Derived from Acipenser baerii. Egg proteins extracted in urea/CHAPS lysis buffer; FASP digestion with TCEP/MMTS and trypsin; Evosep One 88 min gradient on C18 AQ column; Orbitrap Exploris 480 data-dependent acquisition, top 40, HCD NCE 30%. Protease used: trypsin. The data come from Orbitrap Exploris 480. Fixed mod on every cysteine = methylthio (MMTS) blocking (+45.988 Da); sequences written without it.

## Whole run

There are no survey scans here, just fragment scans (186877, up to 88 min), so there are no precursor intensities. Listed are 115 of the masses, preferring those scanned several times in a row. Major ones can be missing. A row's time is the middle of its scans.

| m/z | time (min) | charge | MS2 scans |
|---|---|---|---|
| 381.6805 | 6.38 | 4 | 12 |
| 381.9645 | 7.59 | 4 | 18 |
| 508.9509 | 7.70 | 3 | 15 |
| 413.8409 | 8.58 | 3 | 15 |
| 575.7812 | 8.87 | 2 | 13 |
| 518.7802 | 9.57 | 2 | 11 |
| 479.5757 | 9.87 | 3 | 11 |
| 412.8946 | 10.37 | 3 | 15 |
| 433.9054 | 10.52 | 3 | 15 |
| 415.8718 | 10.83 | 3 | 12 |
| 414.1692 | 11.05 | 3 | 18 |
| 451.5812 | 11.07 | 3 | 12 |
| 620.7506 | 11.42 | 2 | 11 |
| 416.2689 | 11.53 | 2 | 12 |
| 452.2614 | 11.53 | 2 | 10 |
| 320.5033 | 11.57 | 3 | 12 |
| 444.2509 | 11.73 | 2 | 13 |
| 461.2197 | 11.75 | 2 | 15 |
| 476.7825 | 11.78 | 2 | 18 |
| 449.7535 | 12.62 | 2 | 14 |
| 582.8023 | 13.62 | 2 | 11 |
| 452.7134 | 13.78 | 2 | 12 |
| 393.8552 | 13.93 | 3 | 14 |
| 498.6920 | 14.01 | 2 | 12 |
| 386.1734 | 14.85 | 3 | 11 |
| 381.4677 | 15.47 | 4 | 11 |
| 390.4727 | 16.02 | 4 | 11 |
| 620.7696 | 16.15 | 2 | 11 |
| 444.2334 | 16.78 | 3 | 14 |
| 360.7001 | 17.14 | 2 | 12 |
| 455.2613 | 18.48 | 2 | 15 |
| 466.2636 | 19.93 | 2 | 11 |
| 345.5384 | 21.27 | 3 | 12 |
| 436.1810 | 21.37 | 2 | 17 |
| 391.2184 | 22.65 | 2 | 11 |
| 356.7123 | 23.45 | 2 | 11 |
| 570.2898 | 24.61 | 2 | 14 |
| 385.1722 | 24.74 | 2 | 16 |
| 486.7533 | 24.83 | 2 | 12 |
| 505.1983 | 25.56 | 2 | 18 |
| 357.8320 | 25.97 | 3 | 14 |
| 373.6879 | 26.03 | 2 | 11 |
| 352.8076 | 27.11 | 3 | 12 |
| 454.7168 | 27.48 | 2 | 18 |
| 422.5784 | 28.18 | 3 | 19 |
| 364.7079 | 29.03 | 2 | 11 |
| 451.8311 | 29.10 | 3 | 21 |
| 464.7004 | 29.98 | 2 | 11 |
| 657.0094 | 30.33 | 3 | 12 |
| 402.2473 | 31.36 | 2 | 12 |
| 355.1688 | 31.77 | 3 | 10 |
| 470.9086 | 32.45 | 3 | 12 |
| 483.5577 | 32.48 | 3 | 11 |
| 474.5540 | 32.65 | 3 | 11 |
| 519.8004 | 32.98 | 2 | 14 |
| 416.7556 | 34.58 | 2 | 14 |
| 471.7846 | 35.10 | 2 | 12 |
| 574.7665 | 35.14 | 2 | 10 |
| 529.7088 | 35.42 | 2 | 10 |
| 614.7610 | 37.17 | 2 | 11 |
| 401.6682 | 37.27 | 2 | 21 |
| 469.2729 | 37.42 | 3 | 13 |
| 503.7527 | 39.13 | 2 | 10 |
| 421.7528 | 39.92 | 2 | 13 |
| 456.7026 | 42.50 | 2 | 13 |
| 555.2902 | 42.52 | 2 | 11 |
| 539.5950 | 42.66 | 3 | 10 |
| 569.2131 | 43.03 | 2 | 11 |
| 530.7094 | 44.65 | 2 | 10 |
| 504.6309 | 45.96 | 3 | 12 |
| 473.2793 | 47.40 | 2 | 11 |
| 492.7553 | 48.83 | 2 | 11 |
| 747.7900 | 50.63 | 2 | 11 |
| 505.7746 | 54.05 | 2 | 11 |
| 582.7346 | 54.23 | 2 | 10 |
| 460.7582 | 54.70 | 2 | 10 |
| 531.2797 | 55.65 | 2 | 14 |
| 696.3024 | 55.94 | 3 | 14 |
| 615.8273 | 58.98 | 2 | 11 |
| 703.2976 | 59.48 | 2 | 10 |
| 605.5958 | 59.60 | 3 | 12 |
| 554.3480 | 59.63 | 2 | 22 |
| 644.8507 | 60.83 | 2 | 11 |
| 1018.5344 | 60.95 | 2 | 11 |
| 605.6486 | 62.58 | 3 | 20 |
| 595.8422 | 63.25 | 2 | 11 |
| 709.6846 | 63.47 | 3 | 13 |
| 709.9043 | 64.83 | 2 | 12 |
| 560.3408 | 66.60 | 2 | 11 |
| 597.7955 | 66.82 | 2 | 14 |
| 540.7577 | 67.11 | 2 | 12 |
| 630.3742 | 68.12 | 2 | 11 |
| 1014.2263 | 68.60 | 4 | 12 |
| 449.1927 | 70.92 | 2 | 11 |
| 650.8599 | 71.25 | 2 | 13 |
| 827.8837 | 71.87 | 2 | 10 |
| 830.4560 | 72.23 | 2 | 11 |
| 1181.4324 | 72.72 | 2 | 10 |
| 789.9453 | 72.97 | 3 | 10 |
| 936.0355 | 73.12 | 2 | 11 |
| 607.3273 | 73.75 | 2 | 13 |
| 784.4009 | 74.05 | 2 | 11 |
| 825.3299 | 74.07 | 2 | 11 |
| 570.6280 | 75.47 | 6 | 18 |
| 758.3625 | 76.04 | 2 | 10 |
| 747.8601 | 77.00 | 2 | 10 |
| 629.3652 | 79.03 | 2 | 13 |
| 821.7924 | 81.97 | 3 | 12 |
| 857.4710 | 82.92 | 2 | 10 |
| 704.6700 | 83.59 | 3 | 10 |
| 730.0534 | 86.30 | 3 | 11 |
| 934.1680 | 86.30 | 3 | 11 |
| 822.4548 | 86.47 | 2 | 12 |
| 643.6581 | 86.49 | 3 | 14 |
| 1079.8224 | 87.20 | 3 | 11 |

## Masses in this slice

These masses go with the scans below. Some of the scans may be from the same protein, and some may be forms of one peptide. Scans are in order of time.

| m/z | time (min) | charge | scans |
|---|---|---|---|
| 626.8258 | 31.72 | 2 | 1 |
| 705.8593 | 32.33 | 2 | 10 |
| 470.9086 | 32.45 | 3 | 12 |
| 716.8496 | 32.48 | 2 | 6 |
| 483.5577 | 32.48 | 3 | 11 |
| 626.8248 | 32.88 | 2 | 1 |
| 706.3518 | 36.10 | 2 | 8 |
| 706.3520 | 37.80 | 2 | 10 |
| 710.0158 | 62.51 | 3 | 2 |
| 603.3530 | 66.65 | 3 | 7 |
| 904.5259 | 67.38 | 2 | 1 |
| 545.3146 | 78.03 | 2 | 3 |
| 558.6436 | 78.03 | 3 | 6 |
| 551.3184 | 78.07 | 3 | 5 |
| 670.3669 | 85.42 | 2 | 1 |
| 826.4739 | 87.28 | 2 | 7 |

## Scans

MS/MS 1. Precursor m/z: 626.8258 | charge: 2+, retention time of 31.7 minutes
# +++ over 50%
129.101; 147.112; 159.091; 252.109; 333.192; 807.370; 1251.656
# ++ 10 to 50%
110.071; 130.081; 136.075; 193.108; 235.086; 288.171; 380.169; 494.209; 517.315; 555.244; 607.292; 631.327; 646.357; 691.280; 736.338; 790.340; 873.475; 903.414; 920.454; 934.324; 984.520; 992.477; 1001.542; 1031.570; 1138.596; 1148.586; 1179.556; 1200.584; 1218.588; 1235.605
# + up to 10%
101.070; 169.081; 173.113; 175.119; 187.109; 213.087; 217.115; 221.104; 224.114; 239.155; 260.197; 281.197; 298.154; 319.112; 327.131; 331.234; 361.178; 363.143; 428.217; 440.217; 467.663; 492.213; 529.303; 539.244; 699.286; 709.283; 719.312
Fragment matches: 147.112 (y1) | 333.192 (y2) | 517.315 (y4) | 646.357 (y5) | 873.475 (y7) | 1001.542 (y8) | 1138.596 (y9) | 252.109 (b2) | 380.169 (b3) | 494.209 (b4) | 607.292 (b5) | 736.338 (b6) | 807.370 (b7) | 920.454 (b8) | 129.101 (y1-H2O) | 984.520 (y8-NH3) | 235.086 (b2-NH3) | 363.143 (b3-NH3) | 719.312 (b6-NH3) | 790.340 (b7-NH3) | 903.414 (b8-NH3) | 224.114 (a2) | 101.070 (Imm-Q) | 110.071 (Imm-H) | 159.091 (Imm-W)
Possible sequences:
1) NHQNIEAIWK	confident

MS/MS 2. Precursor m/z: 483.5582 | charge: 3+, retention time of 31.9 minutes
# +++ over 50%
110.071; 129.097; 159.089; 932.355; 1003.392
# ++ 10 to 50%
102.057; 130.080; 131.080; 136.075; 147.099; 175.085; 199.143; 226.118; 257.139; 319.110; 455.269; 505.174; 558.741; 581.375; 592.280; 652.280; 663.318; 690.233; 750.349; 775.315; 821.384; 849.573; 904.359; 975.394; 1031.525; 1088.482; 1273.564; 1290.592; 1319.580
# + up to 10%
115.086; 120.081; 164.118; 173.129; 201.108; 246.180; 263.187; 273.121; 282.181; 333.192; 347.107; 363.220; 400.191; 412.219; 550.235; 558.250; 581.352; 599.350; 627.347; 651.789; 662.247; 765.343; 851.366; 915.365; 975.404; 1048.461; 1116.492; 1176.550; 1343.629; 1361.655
Against scan 1, this peptide measures about 196.02 Da heavier. The peaks in common include that scan's y2. Moved by the same mass: that scan's b6 to 932.355 (b8 here), b7 to 1003.392 (b9 here).
Fragment matches: 333.192 (y2) | 1176.550 (y9) | 1290.592 (y10) | 273.121 (b3) | 652.280 (b6) | 932.355 (b8) | 1003.392 (b9) | 558.741 (b10^2) | 1273.564 (y10-NH3) | 1343.629 (y11-H2O) | 131.080 (a2) | 904.359 (a8) | 975.394 (a9) | 110.071 (Imm-H)
Possible sequences:
1) SANHQNIEAIWK and a calcium ion in place of two protons (+37.947 Da), position not fixed by the fragments	fairly confident

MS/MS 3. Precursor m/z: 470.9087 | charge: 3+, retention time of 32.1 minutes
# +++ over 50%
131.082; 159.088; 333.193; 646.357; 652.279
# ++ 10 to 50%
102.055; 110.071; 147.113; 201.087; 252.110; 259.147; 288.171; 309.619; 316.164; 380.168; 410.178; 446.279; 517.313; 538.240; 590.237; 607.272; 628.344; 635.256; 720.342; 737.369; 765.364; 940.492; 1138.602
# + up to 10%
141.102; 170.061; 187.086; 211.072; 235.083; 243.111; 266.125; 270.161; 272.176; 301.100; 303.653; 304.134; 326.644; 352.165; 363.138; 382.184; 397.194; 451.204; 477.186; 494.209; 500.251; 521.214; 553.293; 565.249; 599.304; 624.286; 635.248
Compared with scan 2, this peptide measures about 37.95 Da lighter. The peaks in common include scan 2's b6 and y2. Shifted by that mass: that scan's y9 to 1138.602.
Fragment matches: 147.113 (y1) | 333.193 (y2) | 446.279 (y3) | 517.313 (y4) | 646.357 (y5) | 1138.602 (y9) | 410.178 (b4) | 538.240 (b5) | 652.279 (b6) | 326.644 (b6^2) | 765.364 (b7) | 316.164 (y2-NH3) | 628.344 (y5-H2O) | 521.214 (b5-NH3) | 635.256 (b6-NH3) | 131.082 (a2) | 382.184 (a4) | 624.286 (a6) | 737.369 (a7) | 201.087 (int. EA) | 243.111 (int. QN) | 252.110 (int. NH) | 266.125 (int. HQ) | 380.168 (int. NHQ) | 451.204 (int. ANHQ) | 494.209 (int. NHQN) | 500.251 (int. EAIW) | 102.055 (Imm-E) | 110.071 (Imm-H)
Possible sequences:
1) SANHQNIEAIWK	confident

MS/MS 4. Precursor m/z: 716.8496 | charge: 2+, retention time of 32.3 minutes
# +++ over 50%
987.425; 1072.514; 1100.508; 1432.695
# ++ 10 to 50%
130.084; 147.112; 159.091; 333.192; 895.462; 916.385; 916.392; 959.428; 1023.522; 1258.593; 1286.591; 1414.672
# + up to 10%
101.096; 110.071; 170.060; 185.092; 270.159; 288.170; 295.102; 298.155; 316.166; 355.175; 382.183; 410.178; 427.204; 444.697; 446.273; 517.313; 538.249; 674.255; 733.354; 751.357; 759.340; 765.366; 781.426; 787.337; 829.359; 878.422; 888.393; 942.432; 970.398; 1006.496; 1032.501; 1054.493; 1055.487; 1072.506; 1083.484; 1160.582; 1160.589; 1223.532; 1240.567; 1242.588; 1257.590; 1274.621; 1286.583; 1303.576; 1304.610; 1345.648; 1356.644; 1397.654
Against scan 3, the neutral mass is about 21.98 Da heavier. Recurring here: that scan's b4, b7, y1, y2, y3 and y4. Moved by the same mass: that scan's y9 to 1160.582.
Fragment matches: 147.112 (y1) | 333.192 (y2) | 446.273 (y3) | 517.313 (y4) | 781.426 (y6) | 895.462 (y7) | 1023.522 (y8) | 1160.582 (y9) | 1274.621 (y10) | 1345.648 (y11) | 410.178 (b4) | 765.366 (b7) | 916.385 (b8) | 987.425 (b9) | 1100.508 (b10) | 1286.591 (b11) | 316.166 (y2-NH3) | 1006.496 (y8-NH3) | 1257.590 (y10-NH3) | 970.398 (b9-NH3) | 1083.484 (b10-NH3) | 382.183 (a4) | 888.393 (a8) | 959.428 (a9) | 1072.514 (a10) | 1258.593 (a11) | 1432.695 (parent) | 110.071 (Imm-H) | 159.091 (Imm-W)
Possible sequences:
1) SANHQNIEAIWK + a sodium ion in place of a proton (+21.982 Da) (site open)	fairly confident

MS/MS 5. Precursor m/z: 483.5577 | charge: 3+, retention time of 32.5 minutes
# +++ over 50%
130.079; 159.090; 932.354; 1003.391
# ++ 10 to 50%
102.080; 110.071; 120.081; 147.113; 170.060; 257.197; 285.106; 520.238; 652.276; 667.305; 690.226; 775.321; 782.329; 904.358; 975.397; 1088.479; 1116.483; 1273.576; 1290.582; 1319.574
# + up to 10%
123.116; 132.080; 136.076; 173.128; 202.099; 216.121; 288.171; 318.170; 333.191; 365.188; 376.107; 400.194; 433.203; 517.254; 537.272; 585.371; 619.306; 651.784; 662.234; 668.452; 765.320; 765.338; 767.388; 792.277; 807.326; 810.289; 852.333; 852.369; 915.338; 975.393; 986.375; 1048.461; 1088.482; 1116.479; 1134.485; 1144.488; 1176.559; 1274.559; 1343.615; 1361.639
The same precursor as scan 2. Shared peaks include scan 2's b6, b8, b9, y2, y9 and y10.
Fragment matches: 147.113 (y1) | 333.191 (y2) | 520.238 (y8^2) | 1176.559 (y9) | 1290.582 (y10) | 1361.639 (y11) | 652.276 (b6) | 932.354 (b8) | 1003.391 (b9) | 1116.479 (b10) | 651.784 (b11^2) | 1273.576 (y10-NH3) | 1343.615 (y11-H2O) | 915.338 (b8-NH3) | 986.375 (b9-NH3) | 904.358 (a8) | 975.397 (a9) | 1088.479 (a10) | 110.071 (Imm-H) | 159.090 (Imm-W)
Possible sequences:
1) SANHQNIEAIWK, carrying a calcium ion in place of two protons (+37.947 Da) at an undetermined site	fairly confident

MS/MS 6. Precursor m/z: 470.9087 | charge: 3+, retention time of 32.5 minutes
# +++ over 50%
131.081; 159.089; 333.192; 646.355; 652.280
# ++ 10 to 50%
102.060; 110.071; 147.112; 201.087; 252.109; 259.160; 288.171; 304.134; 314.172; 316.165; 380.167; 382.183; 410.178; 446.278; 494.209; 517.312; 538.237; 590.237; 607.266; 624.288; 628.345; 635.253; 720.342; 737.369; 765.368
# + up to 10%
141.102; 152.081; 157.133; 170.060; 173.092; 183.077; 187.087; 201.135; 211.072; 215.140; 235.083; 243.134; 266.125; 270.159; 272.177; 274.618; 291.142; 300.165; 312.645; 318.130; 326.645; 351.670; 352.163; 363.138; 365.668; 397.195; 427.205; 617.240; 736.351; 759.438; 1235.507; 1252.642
Same precursor as scan 3 and at about the same time. The peaks in common include that scan's b6, b6^2, b7, y1, y2, y3, y4 and y5.
Fragment matches: 147.112 (y1) | 333.192 (y2) | 446.278 (y3) | 517.312 (y4) | 259.160 (y4^2) | 646.355 (y5) | 759.438 (y6) | 1252.642 (y10) | 410.178 (b4) | 538.237 (b5) | 652.280 (b6) | 326.645 (b6^2) | 765.368 (b7) | 316.165 (y2-NH3) | 628.345 (y5-H2O) | 635.253 (b6-NH3) | 318.130 (b6-NH3^2) | 624.288 (b11-NH3^2) | 131.081 (a2) | 382.183 (a4) | 737.369 (a7) | 173.092 (int. EA-CO) | 183.077 (int. EA-H2O) | 201.087 (int. EA) | 215.140 (int. IE-CO) | 243.134 (int. IE) | 252.109 (int. NH) | 266.125 (int. HQ) | 314.172 (int. IEA) | 380.167 (int. NHQ) | 494.209 (int. NHQN) | 110.071 (Imm-H)
Possible sequences:
1) SANHQNIEAIWK	confident

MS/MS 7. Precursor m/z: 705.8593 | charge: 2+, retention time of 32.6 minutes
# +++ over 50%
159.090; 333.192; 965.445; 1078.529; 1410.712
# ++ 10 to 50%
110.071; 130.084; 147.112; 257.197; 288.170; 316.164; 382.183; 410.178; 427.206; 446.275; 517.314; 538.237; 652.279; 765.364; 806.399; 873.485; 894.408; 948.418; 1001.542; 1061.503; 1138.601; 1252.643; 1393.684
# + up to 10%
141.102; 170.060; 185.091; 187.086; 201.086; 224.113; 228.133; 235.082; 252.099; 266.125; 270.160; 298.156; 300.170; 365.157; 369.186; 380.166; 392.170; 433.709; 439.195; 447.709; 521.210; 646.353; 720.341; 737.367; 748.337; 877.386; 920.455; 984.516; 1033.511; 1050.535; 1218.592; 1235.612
The same neutral mass as scan 3, at another charge and at about the same time. The peaks in common include that scan's b6, b7, y1, y2, y3, y4, y5 and y9.
Fragment matches: 147.112 (y1) | 333.192 (y2) | 446.275 (y3) | 517.314 (y4) | 646.353 (y5) | 873.485 (y7) | 1001.542 (y8) | 1138.601 (y9) | 1252.643 (y10) | 410.178 (b4) | 538.237 (b5) | 652.279 (b6) | 765.364 (b7) | 894.408 (b8) | 447.709 (b8^2) | 965.445 (b9) | 1078.529 (b10) | 130.084 (y1-NH3) | 316.164 (y2-NH3) | 984.516 (y8-NH3) | 1235.612 (y10-NH3) | 392.170 (b4-H2O) | 521.210 (b5-NH3) | 748.337 (b7-NH3) | 877.386 (b8-NH3) | 439.195 (b8-NH3^2) | 948.418 (b9-NH3) | 1061.503 (b10-NH3) | 382.183 (a4) | 737.367 (a7) | 1050.535 (a10) | 1410.712 (parent) | 201.086 (int. EA) | 228.133 (int. NI) | 266.125 (int. HQ) | 300.170 (int. IW) | 380.166 (int. NHQ) | 110.071 (Imm-H) | 159.090 (Imm-W)
Possible sequences:
1) SANHQNIEAIWK	confident

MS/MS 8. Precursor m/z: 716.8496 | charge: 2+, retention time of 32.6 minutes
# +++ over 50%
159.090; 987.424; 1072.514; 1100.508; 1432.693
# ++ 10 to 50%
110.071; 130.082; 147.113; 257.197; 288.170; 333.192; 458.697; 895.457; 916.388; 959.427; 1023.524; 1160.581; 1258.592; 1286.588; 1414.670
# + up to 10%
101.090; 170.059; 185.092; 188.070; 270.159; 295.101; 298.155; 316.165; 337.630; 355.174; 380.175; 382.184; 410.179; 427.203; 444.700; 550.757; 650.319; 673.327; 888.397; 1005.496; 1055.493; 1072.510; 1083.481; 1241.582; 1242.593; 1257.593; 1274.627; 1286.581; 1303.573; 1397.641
The same precursor as scan 4 and at about the same time. Recurring here: scan 4's b10, b11, y1, y2, y7, y8, y9 and y10.
Fragment matches: 147.113 (y1) | 333.192 (y2) | 895.457 (y7) | 1023.524 (y8) | 1160.581 (y9) | 1274.627 (y10) | 673.327 (y11^2) | 410.179 (b4) | 916.388 (b8) | 458.697 (b8^2) | 987.424 (b9) | 1100.508 (b10) | 550.757 (b10^2) | 1286.588 (b11) | 316.165 (y2-NH3) | 1257.593 (y10-NH3) | 1083.481 (b10-NH3) | 382.184 (a4) | 888.397 (a8) | 959.427 (a9) | 1072.514 (a10) | 1258.592 (a11) | 1432.693 (parent) | 110.071 (Imm-H) | 159.090 (Imm-W)
Possible sequences:
1) SANHQNIEAIWK with a sodium ion in place of a proton (+21.982 Da); the site is not settled	fairly confident

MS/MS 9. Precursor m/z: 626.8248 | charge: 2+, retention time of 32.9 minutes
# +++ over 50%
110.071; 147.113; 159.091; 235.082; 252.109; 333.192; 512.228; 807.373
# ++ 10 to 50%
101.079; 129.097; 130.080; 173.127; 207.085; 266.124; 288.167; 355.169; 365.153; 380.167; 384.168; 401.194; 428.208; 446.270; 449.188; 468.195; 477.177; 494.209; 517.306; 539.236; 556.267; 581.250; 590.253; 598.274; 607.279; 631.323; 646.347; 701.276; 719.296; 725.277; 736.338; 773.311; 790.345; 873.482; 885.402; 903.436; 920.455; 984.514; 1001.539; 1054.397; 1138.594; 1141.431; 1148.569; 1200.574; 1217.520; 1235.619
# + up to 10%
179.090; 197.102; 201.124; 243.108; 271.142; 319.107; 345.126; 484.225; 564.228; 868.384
The same precursor as scan 1. Recurring here: scan 1's b8, y1, y2, y4, y5, y7, y8 and y9.
Fragment matches: 147.113 (y1) | 333.192 (y2) | 446.270 (y3) | 517.306 (y4) | 646.347 (y5) | 873.482 (y7) | 1001.539 (y8) | 1138.594 (y9) | 252.109 (b2) | 380.167 (b3) | 494.209 (b4) | 736.338 (b6) | 807.373 (b7) | 920.455 (b8) | 984.514 (y8-NH3) | 235.082 (b2-NH3) | 477.177 (b4-NH3) | 790.345 (b7-NH3) | 903.436 (b8-NH3) | 243.108 (int. QN) | 266.124 (int. HQ) | 110.071 (Imm-H) | 159.091 (Imm-W)
Possible sequences:
1) NHQNIEAIWK	confident

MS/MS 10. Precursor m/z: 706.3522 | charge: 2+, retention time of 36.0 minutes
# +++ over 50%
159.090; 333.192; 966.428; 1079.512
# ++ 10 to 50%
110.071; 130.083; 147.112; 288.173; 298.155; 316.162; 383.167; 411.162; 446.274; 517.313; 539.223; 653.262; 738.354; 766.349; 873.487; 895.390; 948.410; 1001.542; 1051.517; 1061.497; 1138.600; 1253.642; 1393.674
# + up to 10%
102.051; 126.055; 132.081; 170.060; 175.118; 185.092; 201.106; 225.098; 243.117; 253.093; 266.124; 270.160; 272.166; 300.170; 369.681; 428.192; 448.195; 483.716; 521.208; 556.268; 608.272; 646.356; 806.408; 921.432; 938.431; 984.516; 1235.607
Relative to scan 3, this peptide measures about 0.99 Da heavier. Shared peaks include scan 3's y1, y2, y3, y4, y5 and y9. Shifted by that mass: scan 3's b4 to 411.162, b5 to 539.223, b6 to 653.262, b7 to 766.349.
Fragment matches: 147.112 (y1) | 333.192 (y2) | 446.274 (y3) | 517.313 (y4) | 646.356 (y5) | 873.487 (y7) | 1001.542 (y8) | 1138.600 (y9) | 411.162 (b4) | 539.223 (b5) | 653.262 (b6) | 766.349 (b7) | 895.390 (b8) | 448.195 (b8^2) | 966.428 (b9) | 483.716 (b9^2) | 1079.512 (b10) | 316.162 (y2-NH3) | 984.516 (y8-NH3) | 1235.607 (y10-H2O) | 521.208 (b5-H2O) | 948.410 (b9-H2O) | 1061.497 (b10-H2O) | 383.167 (a4) | 738.354 (a7) | 938.431 (a9) | 1051.517 (a10) | 225.098 (int. N(+0.98)H-CO) | 253.093 (int. N(+0.98)H) | 266.124 (int. HQ) | 300.170 (int. IW) | 110.071 (Imm-H) | 159.090 (Imm-W)
Possible sequences:
1) SAN(+0.98)HQNIEAIWK	confident

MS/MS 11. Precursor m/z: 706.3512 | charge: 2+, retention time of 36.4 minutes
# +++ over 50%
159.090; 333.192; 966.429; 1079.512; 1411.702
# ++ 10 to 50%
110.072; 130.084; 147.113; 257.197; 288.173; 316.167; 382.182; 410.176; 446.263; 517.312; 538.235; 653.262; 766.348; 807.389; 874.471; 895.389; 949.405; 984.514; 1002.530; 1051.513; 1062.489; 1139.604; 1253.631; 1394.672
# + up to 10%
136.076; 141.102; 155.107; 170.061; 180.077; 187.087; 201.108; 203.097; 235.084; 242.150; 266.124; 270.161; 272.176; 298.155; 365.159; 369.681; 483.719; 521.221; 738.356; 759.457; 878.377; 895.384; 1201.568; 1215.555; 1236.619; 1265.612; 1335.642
The same precursor as scan 10 and at about the same time. A modification may sit on another residue here, which would move the fragments between the two sites. Shared peaks include that scan's b7, b8, b9, b9^2, b10, y1, y2 and y4.
Fragment matches: 147.113 (y1) | 333.192 (y2) | 517.312 (y4) | 874.471 (y7) | 1002.530 (y8) | 1139.604 (y9) | 1253.631 (y10) | 410.176 (b4) | 538.235 (b5) | 653.262 (b6) | 766.348 (b7) | 895.389 (b8) | 966.429 (b9) | 483.719 (b9^2) | 1079.512 (b10) | 1265.612 (b11) | 316.167 (y2-NH3) | 984.514 (y8-H2O) | 1236.619 (y10-NH3) | 878.377 (b8-NH3) | 949.405 (b9-NH3) | 1062.489 (b10-NH3) | 382.182 (a4) | 738.356 (a7) | 1051.513 (a10) | 1411.702 (parent) | 266.124 (int. HQ) | 110.072 (Imm-H) | 159.090 (Imm-W)
Possible sequences:
1) SANHQN(+0.98)IEAIWK	confident

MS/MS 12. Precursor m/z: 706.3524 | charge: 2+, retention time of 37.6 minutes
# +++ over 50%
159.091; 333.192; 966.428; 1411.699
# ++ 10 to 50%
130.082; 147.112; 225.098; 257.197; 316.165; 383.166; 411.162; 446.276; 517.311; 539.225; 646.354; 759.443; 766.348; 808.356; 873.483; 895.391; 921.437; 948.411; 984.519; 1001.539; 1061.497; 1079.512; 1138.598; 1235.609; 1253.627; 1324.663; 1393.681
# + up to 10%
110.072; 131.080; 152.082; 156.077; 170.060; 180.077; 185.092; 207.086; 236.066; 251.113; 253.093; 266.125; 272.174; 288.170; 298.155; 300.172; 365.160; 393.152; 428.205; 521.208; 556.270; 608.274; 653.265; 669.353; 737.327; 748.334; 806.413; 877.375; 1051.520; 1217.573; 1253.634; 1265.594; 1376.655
Same precursor as scan 10, but 2 min later. Recurring here: scan 10's y1, y2, y3, y4, y5, y7, y8 and y9.
Fragment matches: 147.112 (y1) | 333.192 (y2) | 446.276 (y3) | 517.311 (y4) | 646.354 (y5) | 759.443 (y6) | 873.483 (y7) | 1001.539 (y8) | 1138.598 (y9) | 1253.627 (y10) | 1324.663 (y11) | 411.162 (b4) | 539.225 (b5) | 653.265 (b6) | 766.348 (b7) | 895.391 (b8) | 966.428 (b9) | 1079.512 (b10) | 1265.594 (b11) | 316.165 (y2-NH3) | 984.519 (y8-NH3) | 1235.609 (y10-H2O) | 393.152 (b4-H2O) | 521.208 (b5-H2O) | 748.334 (b7-H2O) | 877.375 (b8-H2O) | 948.411 (b9-H2O) | 1061.497 (b10-H2O) | 131.080 (a2) | 383.166 (a4) | 1051.520 (a10) | 1411.699 (parent) | 225.098 (int. N(+0.98)H-CO) | 253.093 (int. N(+0.98)H) | 266.125 (int. HQ) | 272.174 (int. IW-CO) | 300.172 (int. IW) | 110.072 (Imm-H) | 159.091 (Imm-W)
Possible sequences:
1) SAN(+0.98)HQNIEAIWK	confident

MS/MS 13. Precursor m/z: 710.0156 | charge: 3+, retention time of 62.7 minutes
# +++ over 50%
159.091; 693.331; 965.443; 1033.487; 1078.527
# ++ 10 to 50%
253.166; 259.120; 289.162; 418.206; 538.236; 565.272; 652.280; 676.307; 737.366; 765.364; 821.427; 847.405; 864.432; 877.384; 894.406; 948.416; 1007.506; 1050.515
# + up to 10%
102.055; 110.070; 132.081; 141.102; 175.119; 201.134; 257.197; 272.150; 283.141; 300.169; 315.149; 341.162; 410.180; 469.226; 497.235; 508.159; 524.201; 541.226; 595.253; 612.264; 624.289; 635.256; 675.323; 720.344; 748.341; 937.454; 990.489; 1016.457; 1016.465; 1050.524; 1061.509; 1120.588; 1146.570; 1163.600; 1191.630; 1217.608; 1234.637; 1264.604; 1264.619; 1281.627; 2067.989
Relative to scan 3, this peptide measures about 717.32 Da heavier. Shared peaks include scan 3's b4, b5, b6 and b7. Moved by the same mass: scan 3's y1 to 864.432 (y6 here), y2 to 1050.515 (y7 here), y3 to 1163.600 (y8 here), y4 to 1234.637 (y9 here).
Fragment matches: 175.119 (y1) | 289.162 (y2) | 418.206 (y3) | 565.272 (y4) | 283.141 (y4^2) | 693.331 (y5) | 864.432 (y6) | 1050.515 (y7) | 1163.600 (y8) | 1234.637 (y9) | 410.180 (b4) | 538.236 (b5) | 652.280 (b6) | 765.364 (b7) | 894.406 (b8) | 965.443 (b9) | 1078.527 (b10) | 1264.604 (b11) | 675.323 (y5-H2O) | 676.307 (y5-NH3) | 847.405 (y6-NH3) | 1033.487 (y7-NH3) | 1146.570 (y8-NH3) | 1217.608 (y9-NH3) | 635.256 (b6-NH3) | 748.341 (b7-NH3) | 877.384 (b8-NH3) | 948.416 (b9-NH3) | 1061.509 (b10-NH3) | 624.289 (b11-NH3^2) | 737.366 (a7) | 937.454 (a9) | 300.169 (int. IW) | 102.055 (Imm-E) | 110.070 (Imm-H) | 159.091 (Imm-W)
Possible sequences:
1) SANHQNIEAIWK(+43.01)QFENR	fairly confident

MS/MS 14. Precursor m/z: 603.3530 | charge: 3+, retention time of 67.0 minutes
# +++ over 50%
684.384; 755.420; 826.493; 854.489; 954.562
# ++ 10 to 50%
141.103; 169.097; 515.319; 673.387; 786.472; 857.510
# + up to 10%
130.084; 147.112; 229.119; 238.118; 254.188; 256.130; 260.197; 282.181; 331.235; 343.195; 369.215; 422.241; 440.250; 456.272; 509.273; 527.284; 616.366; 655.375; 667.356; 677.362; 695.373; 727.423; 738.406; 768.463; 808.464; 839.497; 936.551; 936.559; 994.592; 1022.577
Fragment matches: 147.112 (y1) | 260.197 (y2) | 331.235 (y3) | 515.319 (y5) | 616.366 (y6) | 673.387 (y7) | 786.472 (y8) | 857.510 (y9) | 954.562 (y10) | 456.272 (b3) | 684.384 (b5) | 755.420 (b6) | 854.489 (b7) | 1022.577 (b9) | 130.084 (y1-NH3) | 655.375 (y7-H2O) | 768.463 (y8-H2O) | 839.497 (y9-H2O) | 936.551 (y10-H2O) | 667.356 (b5-NH3) | 727.423 (a6) | 826.493 (a7) | 141.103 (int. PA-CO) | 169.097 (int. PA) | 229.119 (int. LD) | 238.118 (int. GTP-H2O) | 256.130 (int. GTP) | 282.181 (int. PAI) | 343.195 (int. AIGT) | 369.215 (int. IGTP) | 440.250 (int. PAIGT)
Possible sequences:
1) RWILDAVPAIGTPSALK	confident

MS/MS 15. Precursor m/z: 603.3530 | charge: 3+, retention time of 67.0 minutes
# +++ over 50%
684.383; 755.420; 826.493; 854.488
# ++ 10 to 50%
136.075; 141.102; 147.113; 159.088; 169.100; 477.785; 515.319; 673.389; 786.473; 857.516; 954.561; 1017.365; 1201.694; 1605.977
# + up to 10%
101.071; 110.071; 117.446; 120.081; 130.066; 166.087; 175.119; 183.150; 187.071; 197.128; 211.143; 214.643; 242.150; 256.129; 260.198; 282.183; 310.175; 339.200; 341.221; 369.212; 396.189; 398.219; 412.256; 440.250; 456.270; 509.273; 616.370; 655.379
Same precursor as scan 14 and at about the same time. The peaks in common include scan 14's y1, y2, y5, y6, y7, y8, y9 and y10.
Fragment matches: 147.113 (y1) | 260.198 (y2) | 515.319 (y5) | 616.370 (y6) | 673.389 (y7) | 786.473 (y8) | 857.516 (y9) | 954.561 (y10) | 477.785 (y10^2) | 456.270 (b3) | 684.383 (b5) | 755.420 (b6) | 854.488 (b7) | 655.379 (y7-H2O) | 369.212 (b6-H2O^2) | 826.493 (a7) | 187.071 (int. DA) | 197.128 (int. VP) | 242.150 (int. AIG) | 256.129 (int. GTP) | 282.183 (int. PAI) | 339.200 (int. AVPA) | 440.250 (int. PAIGT)
Possible sequences:
1) RWILDAVPAIGTPSALK	confident

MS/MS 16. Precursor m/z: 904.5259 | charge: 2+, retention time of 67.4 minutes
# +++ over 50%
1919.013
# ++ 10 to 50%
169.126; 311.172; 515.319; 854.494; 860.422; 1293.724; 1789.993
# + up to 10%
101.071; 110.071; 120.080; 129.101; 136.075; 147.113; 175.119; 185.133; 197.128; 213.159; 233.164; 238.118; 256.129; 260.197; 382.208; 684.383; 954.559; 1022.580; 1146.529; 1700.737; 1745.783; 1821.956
Same neutral mass as scan 14, in a different charge state and at about the same time. The peaks in common include that scan's b5, b7, b9, y1, y2, y5 and y10.
Fragment matches: 147.113 (y1) | 260.197 (y2) | 515.319 (y5) | 954.559 (y10) | 684.383 (b5) | 854.494 (b7) | 1022.580 (b9) | 1293.724 (b12) | 129.101 (y1-H2O) | 238.118 (int. GTP-H2O) | 256.129 (int. GTP)
Possible sequences:
1) RWILDAVPAIGTPSALK	fairly confident

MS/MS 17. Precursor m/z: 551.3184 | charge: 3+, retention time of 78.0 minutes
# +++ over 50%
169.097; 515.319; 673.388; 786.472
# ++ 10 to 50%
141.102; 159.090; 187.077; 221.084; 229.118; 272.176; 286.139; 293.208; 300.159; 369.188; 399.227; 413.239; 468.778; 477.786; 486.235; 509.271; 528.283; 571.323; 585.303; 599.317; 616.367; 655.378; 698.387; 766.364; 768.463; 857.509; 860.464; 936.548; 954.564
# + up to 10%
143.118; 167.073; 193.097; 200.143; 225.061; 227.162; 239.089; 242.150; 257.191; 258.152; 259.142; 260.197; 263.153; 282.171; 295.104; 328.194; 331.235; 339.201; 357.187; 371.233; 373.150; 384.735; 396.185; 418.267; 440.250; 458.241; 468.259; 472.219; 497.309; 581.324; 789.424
Relative to scan 14, this peptide measures about 156.10 Da lighter. The peaks in common include scan 14's y2, y3, y5, y6, y7, y8, y9 and y10. Shifted by that mass: that scan's b5 to 528.283 (b4 here), b6 to 599.317 (b5 here), b7 to 698.387 (b6 here).
Fragment matches: 260.197 (y2) | 331.235 (y3) | 418.267 (y4) | 515.319 (y5) | 616.367 (y6) | 673.388 (y7) | 786.472 (y8) | 857.509 (y9) | 954.564 (y10) | 477.786 (y10^2) | 528.283 (b4) | 599.317 (b5) | 698.387 (b6) | 497.309 (y5-H2O) | 655.378 (y7-H2O) | 328.194 (y7-H2O^2) | 768.463 (y8-H2O) | 384.735 (y8-H2O^2) | 936.548 (y10-H2O) | 468.778 (y10-H2O^2) | 272.176 (a2) | 571.323 (a5) | 141.102 (int. PA-CO) | 169.097 (int. PA) | 229.118 (int. LD) | 242.150 (int. AIG) | 286.139 (int. DAV) | 339.201 (int. AVPA) | 399.227 (int. LDAV) | 413.239 (int. ILDA) | 440.250 (int. PAIGT) | 159.090 (Imm-W)
Possible sequences:
1) WILDAVPAIGTPSALK	confident

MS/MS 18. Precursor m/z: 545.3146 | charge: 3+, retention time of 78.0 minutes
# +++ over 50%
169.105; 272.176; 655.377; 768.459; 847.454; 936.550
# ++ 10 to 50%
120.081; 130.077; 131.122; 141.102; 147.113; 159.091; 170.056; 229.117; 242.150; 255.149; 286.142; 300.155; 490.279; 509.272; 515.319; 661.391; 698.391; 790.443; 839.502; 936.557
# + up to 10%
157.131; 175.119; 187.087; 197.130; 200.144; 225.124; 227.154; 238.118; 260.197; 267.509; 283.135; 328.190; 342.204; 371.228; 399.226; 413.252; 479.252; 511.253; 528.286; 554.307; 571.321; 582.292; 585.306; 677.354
Compared with scan 17, this peptide measures about 18.01 Da lighter. Recurring here: scan 17's b4, b6, y2 and y5. Moved by the same mass: that scan's y7 to 655.377, y8 to 768.459, y9 to 839.502, y10 to 936.550.
Fragment matches: 147.113 (y1) | 260.197 (y2) | 515.319 (y5) | 655.377 (y7) | 328.190 (y7^2) | 768.459 (y8) | 839.502 (y9) | 936.550 (y10) | 413.252 (b3) | 528.286 (b4) | 698.391 (b6) | 272.176 (a2) | 197.130 (int. VP) | 229.117 (int. LD) | 238.118 (int. GT(-18.01)P) | 242.150 (int. AIG) | 286.142 (int. DAV) | 300.155 (int. LDA) | 342.204 (int. ILD) | 399.226 (int. LDAV) | 159.091 (Imm-W)
Possible sequences:
1) WILDAVPAIGT(-18.01)PSALK	fairly confident

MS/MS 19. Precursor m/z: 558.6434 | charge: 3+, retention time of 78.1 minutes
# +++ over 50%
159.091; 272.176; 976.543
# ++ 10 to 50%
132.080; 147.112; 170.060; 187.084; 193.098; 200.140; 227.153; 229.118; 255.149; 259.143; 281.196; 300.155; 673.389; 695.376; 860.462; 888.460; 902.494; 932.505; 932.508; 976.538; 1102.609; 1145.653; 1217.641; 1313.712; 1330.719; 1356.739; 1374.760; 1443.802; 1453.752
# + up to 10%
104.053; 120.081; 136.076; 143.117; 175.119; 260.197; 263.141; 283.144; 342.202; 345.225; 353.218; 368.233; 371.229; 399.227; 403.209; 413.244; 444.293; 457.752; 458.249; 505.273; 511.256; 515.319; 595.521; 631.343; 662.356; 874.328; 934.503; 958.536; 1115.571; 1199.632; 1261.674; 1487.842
Relative to scan 17, this peptide measures about 21.98 Da heavier. Recurring here: scan 17's y2, y5 and y7.
Fragment matches: 147.112 (y1) | 260.197 (y2) | 515.319 (y5) | 673.389 (y7) | 1261.674 (y13) | 631.343 (y13^2) | 1374.760 (y14) | 1487.842 (y15) | 888.460 (b8) | 1356.739 (y14-H2O) | 272.176 (a2) | 860.462 (a8) | 159.091 (Imm-W)
Possible sequences:
1) WILDAVPAIGTPSALK with a sodium ion in place of a proton (+21.982 Da) (unlocalised)	fairly confident

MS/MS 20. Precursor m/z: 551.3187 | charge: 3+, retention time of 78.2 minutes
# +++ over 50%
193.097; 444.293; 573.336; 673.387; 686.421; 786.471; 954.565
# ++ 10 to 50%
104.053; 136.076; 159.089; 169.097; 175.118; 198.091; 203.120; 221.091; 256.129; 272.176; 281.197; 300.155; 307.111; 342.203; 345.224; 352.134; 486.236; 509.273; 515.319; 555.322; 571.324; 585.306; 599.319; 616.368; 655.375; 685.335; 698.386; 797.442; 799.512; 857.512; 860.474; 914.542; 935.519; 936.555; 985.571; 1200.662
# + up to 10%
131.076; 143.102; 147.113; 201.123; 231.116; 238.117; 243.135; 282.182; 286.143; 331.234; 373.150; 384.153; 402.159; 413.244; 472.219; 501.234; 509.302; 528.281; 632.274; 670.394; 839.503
The same precursor as scan 17 and at about the same time. Shared peaks include scan 17's b6, y3, y5, y6, y7, y8, y9 and y10.
Fragment matches: 147.113 (y1) | 331.234 (y3) | 515.319 (y5) | 616.368 (y6) | 673.387 (y7) | 786.471 (y8) | 857.512 (y9) | 954.565 (y10) | 528.281 (b4) | 599.319 (b5) | 698.386 (b6) | 201.123 (y4-NH3^2) | 655.375 (y7-H2O) | 839.503 (y9-H2O) | 936.555 (y10-H2O) | 272.176 (a2) | 571.324 (a5) | 670.394 (a6) | 238.117 (int. GTP-H2O) | 256.129 (int. GTP) | 282.182 (int. PAI) | 300.155 (int. LDA) | 342.203 (int. ILD) | 159.089 (Imm-W)
Possible sequences:
1) WILDAVPAIGTPSALK	confident
Probable co-eluting peptide: GYMVGSAADLLEVGLR (3+), giving 175.118 (y1) | 221.091 (b2) | 345.224 (y3) | 352.134 (b3) | 444.293 (y4) | 573.336 (y5) | 686.421 (y6) | 985.571 (y9) | 1200.662 (y12)

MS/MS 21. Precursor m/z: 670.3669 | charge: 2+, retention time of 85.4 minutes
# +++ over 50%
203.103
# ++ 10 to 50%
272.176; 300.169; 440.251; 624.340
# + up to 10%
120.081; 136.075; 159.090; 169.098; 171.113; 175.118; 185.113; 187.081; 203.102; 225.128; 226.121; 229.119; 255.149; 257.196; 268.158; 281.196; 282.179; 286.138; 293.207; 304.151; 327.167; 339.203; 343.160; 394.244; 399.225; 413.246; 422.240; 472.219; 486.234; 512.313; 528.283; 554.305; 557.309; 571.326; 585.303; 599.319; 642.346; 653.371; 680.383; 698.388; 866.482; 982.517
Relative to scan 17, this peptide measures about 312.21 Da lighter. The peaks in common include that scan's b4, b5 and b6. Shifted by that mass: scan 17's y5 to 203.103 (y2 here), y6 to 304.151 (y3 here), y10 to 642.346 (y7 here).
Fragment matches: 203.103 (y2) | 304.151 (y3) | 642.346 (y7) | 300.169 (b2) | 528.283 (b4) | 599.319 (b5) | 698.388 (b6) | 866.482 (b8) | 286.138 (y3-H2O) | 343.160 (y4-H2O) | 624.340 (y7-H2O) | 680.383 (b6-H2O) | 272.176 (a2) | 571.326 (a5) | 169.098 (int. PA) | 171.113 (int. AV) | 229.119 (int. LD) | 282.179 (int. PAI) | 339.203 (int. AVPA) | 399.225 (int. LDAV) | 440.251 (int. PAIGT) | 159.090 (Imm-W)
Possible sequences:
1) WILDAVPAIGTPS	confident

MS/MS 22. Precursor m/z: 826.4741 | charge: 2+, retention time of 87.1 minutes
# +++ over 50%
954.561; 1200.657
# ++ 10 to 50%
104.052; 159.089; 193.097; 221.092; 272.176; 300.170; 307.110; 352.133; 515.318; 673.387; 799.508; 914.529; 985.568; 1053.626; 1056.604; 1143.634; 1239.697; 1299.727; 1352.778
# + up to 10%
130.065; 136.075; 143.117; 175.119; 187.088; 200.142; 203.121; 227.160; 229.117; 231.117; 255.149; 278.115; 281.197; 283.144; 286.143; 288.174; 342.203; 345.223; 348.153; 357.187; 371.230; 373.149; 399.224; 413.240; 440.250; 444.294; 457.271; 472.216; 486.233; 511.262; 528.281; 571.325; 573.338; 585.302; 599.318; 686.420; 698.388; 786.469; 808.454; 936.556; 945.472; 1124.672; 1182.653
Same neutral mass as scan 17, in a different charge state, but 9 min later. Recurring here: scan 17's b4, b5, b6, y5, y7, y8 and y10.
Fragment matches: 515.318 (y5) | 673.387 (y7) | 786.469 (y8) | 954.561 (y10) | 1053.626 (y11) | 1124.672 (y12) | 1239.697 (y13) | 1352.778 (y14) | 300.170 (b2) | 528.281 (b4) | 599.318 (b5) | 698.388 (b6) | 936.556 (y10-H2O) | 272.176 (a2) | 571.325 (a5) | 342.203 (int. ILD) | 399.224 (int. LDAV) | 413.240 (int. ILDA) | 440.250 (int. PAIGT) | 159.089 (Imm-W)
Possible sequences:
1) WILDAVPAIGTPSALK	confident
Probable co-eluting peptide: GYMVGSAADLLEVGLR (2+), giving 175.119 (y1) | 221.092 (b2) | 345.223 (y3) | 352.133 (b3) | 444.294 (y4) | 573.338 (y5) | 686.420 (y6) | 799.508 (y7) | 914.529 (y8) | 985.568 (y9) | 1056.604 (y10) | 1143.634 (y11) | 1200.657 (y12) | 1299.727 (y13)

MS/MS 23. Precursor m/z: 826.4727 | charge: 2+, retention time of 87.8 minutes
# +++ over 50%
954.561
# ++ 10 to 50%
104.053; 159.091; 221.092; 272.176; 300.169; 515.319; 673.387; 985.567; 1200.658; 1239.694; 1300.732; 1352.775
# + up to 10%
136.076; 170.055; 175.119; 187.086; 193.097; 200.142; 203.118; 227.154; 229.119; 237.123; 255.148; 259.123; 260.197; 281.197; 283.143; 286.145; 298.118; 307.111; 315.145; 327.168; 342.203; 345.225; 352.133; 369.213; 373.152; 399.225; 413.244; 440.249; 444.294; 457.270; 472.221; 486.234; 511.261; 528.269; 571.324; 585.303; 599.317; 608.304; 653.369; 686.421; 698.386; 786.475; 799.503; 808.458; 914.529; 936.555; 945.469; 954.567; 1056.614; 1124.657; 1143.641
Same neutral mass as scan 17, at another charge, but 10 min later. The peaks in common include scan 17's b5, b6, y2, y5, y7, y8 and y10.
Fragment matches: 260.197 (y2) | 515.319 (y5) | 673.387 (y7) | 786.475 (y8) | 954.561 (y10) | 1124.657 (y12) | 1239.694 (y13) | 1352.775 (y14) | 300.169 (b2) | 599.317 (b5) | 698.386 (b6) | 936.555 (y10-H2O) | 272.176 (a2) | 571.324 (a5) | 229.119 (int. LD) | 342.203 (int. ILD) | 369.213 (int. IGTP) | 399.225 (int. LDAV) | 440.249 (int. PAIGT) | 159.091 (Imm-W)
Possible sequences:
1) WILDAVPAIGTPSALK	confident
Probable co-eluting peptide: GYMVGSAADLLEVGLR (2+), giving 175.119 (y1) | 221.092 (b2) | 345.225 (y3) | 352.133 (b3) | 444.294 (y4) | 686.421 (y6) | 799.503 (y7) | 914.529 (y8) | 985.567 (y9) | 1143.641 (y11) | 1200.658 (y12)

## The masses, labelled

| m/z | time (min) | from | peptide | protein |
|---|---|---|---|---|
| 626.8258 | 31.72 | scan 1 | NHQNIEAIWK | Vitellogenin (A0A662YPP2) |
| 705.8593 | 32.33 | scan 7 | SANHQNIEAIWK | Vitellogenin (A0A662YPP2) |
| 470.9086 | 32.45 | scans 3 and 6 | SANHQNIEAIWK | Vitellogenin (A0A662YPP2) |
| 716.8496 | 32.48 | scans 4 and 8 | SANHQNIEAIWK and a sodium ion in place of a proton (+21.982 Da), position not fixed by the fragments | Vitellogenin (A0A662YPP2) |
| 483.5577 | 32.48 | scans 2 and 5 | SANHQNIEAIWK and a calcium ion in place of two protons (+37.947 Da), position not fixed by the fragments | Vitellogenin (A0A662YPP2) |
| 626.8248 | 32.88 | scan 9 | NHQNIEAIWK | Vitellogenin (A0A662YPP2) |
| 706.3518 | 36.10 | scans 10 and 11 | SANHQN(+0.98)IEAIWK | Vitellogenin (A0A662YPP2) |
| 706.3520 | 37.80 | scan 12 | SAN(+0.98)HQNIEAIWK | Vitellogenin (A0A662YPP2) |
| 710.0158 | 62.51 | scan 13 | SANHQNIEAIWK(+43.01)QFENR | Vitellogenin (A0A662YPP2) |
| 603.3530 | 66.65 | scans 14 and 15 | RWILDAVPAIGTPSALK | Vitellogenin (A0A662YPP2) |
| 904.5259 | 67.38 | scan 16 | RWILDAVPAIGTPSALK | Vitellogenin (A0A662YPP2) |
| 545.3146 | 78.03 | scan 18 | WILDAVPAIGT(-18.01)PSALK | Vitellogenin (A0A662YPP2) |
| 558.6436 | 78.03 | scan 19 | WILDAVPAIGTPSALK with a sodium ion in place of a proton (+21.982 Da); the site is not settled | Vitellogenin (A0A662YPP2) |
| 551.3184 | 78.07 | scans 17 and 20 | WILDAVPAIGTPSALK | Vitellogenin (A0A662YPP2) |
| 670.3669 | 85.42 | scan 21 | WILDAVPAIGTPS | Vitellogenin (A0A662YPP2) |
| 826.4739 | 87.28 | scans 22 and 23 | WILDAVPAIGTPSALK | Vitellogenin (A0A662YPP2) |

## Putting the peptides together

- Scans 1, 2, 3, 4, 5, 6, 7, 8, 9, 10, 11, 12, 13, 14, 15, 16, 17, 18, 19, 20, 21, 22 and 23: 6 peptides of Vitellogenin (EOD39_12989, A0A662YPP2, Acipenser ruthenus). These scans cover residues 338-354 and 359-375 of its 1635 residues.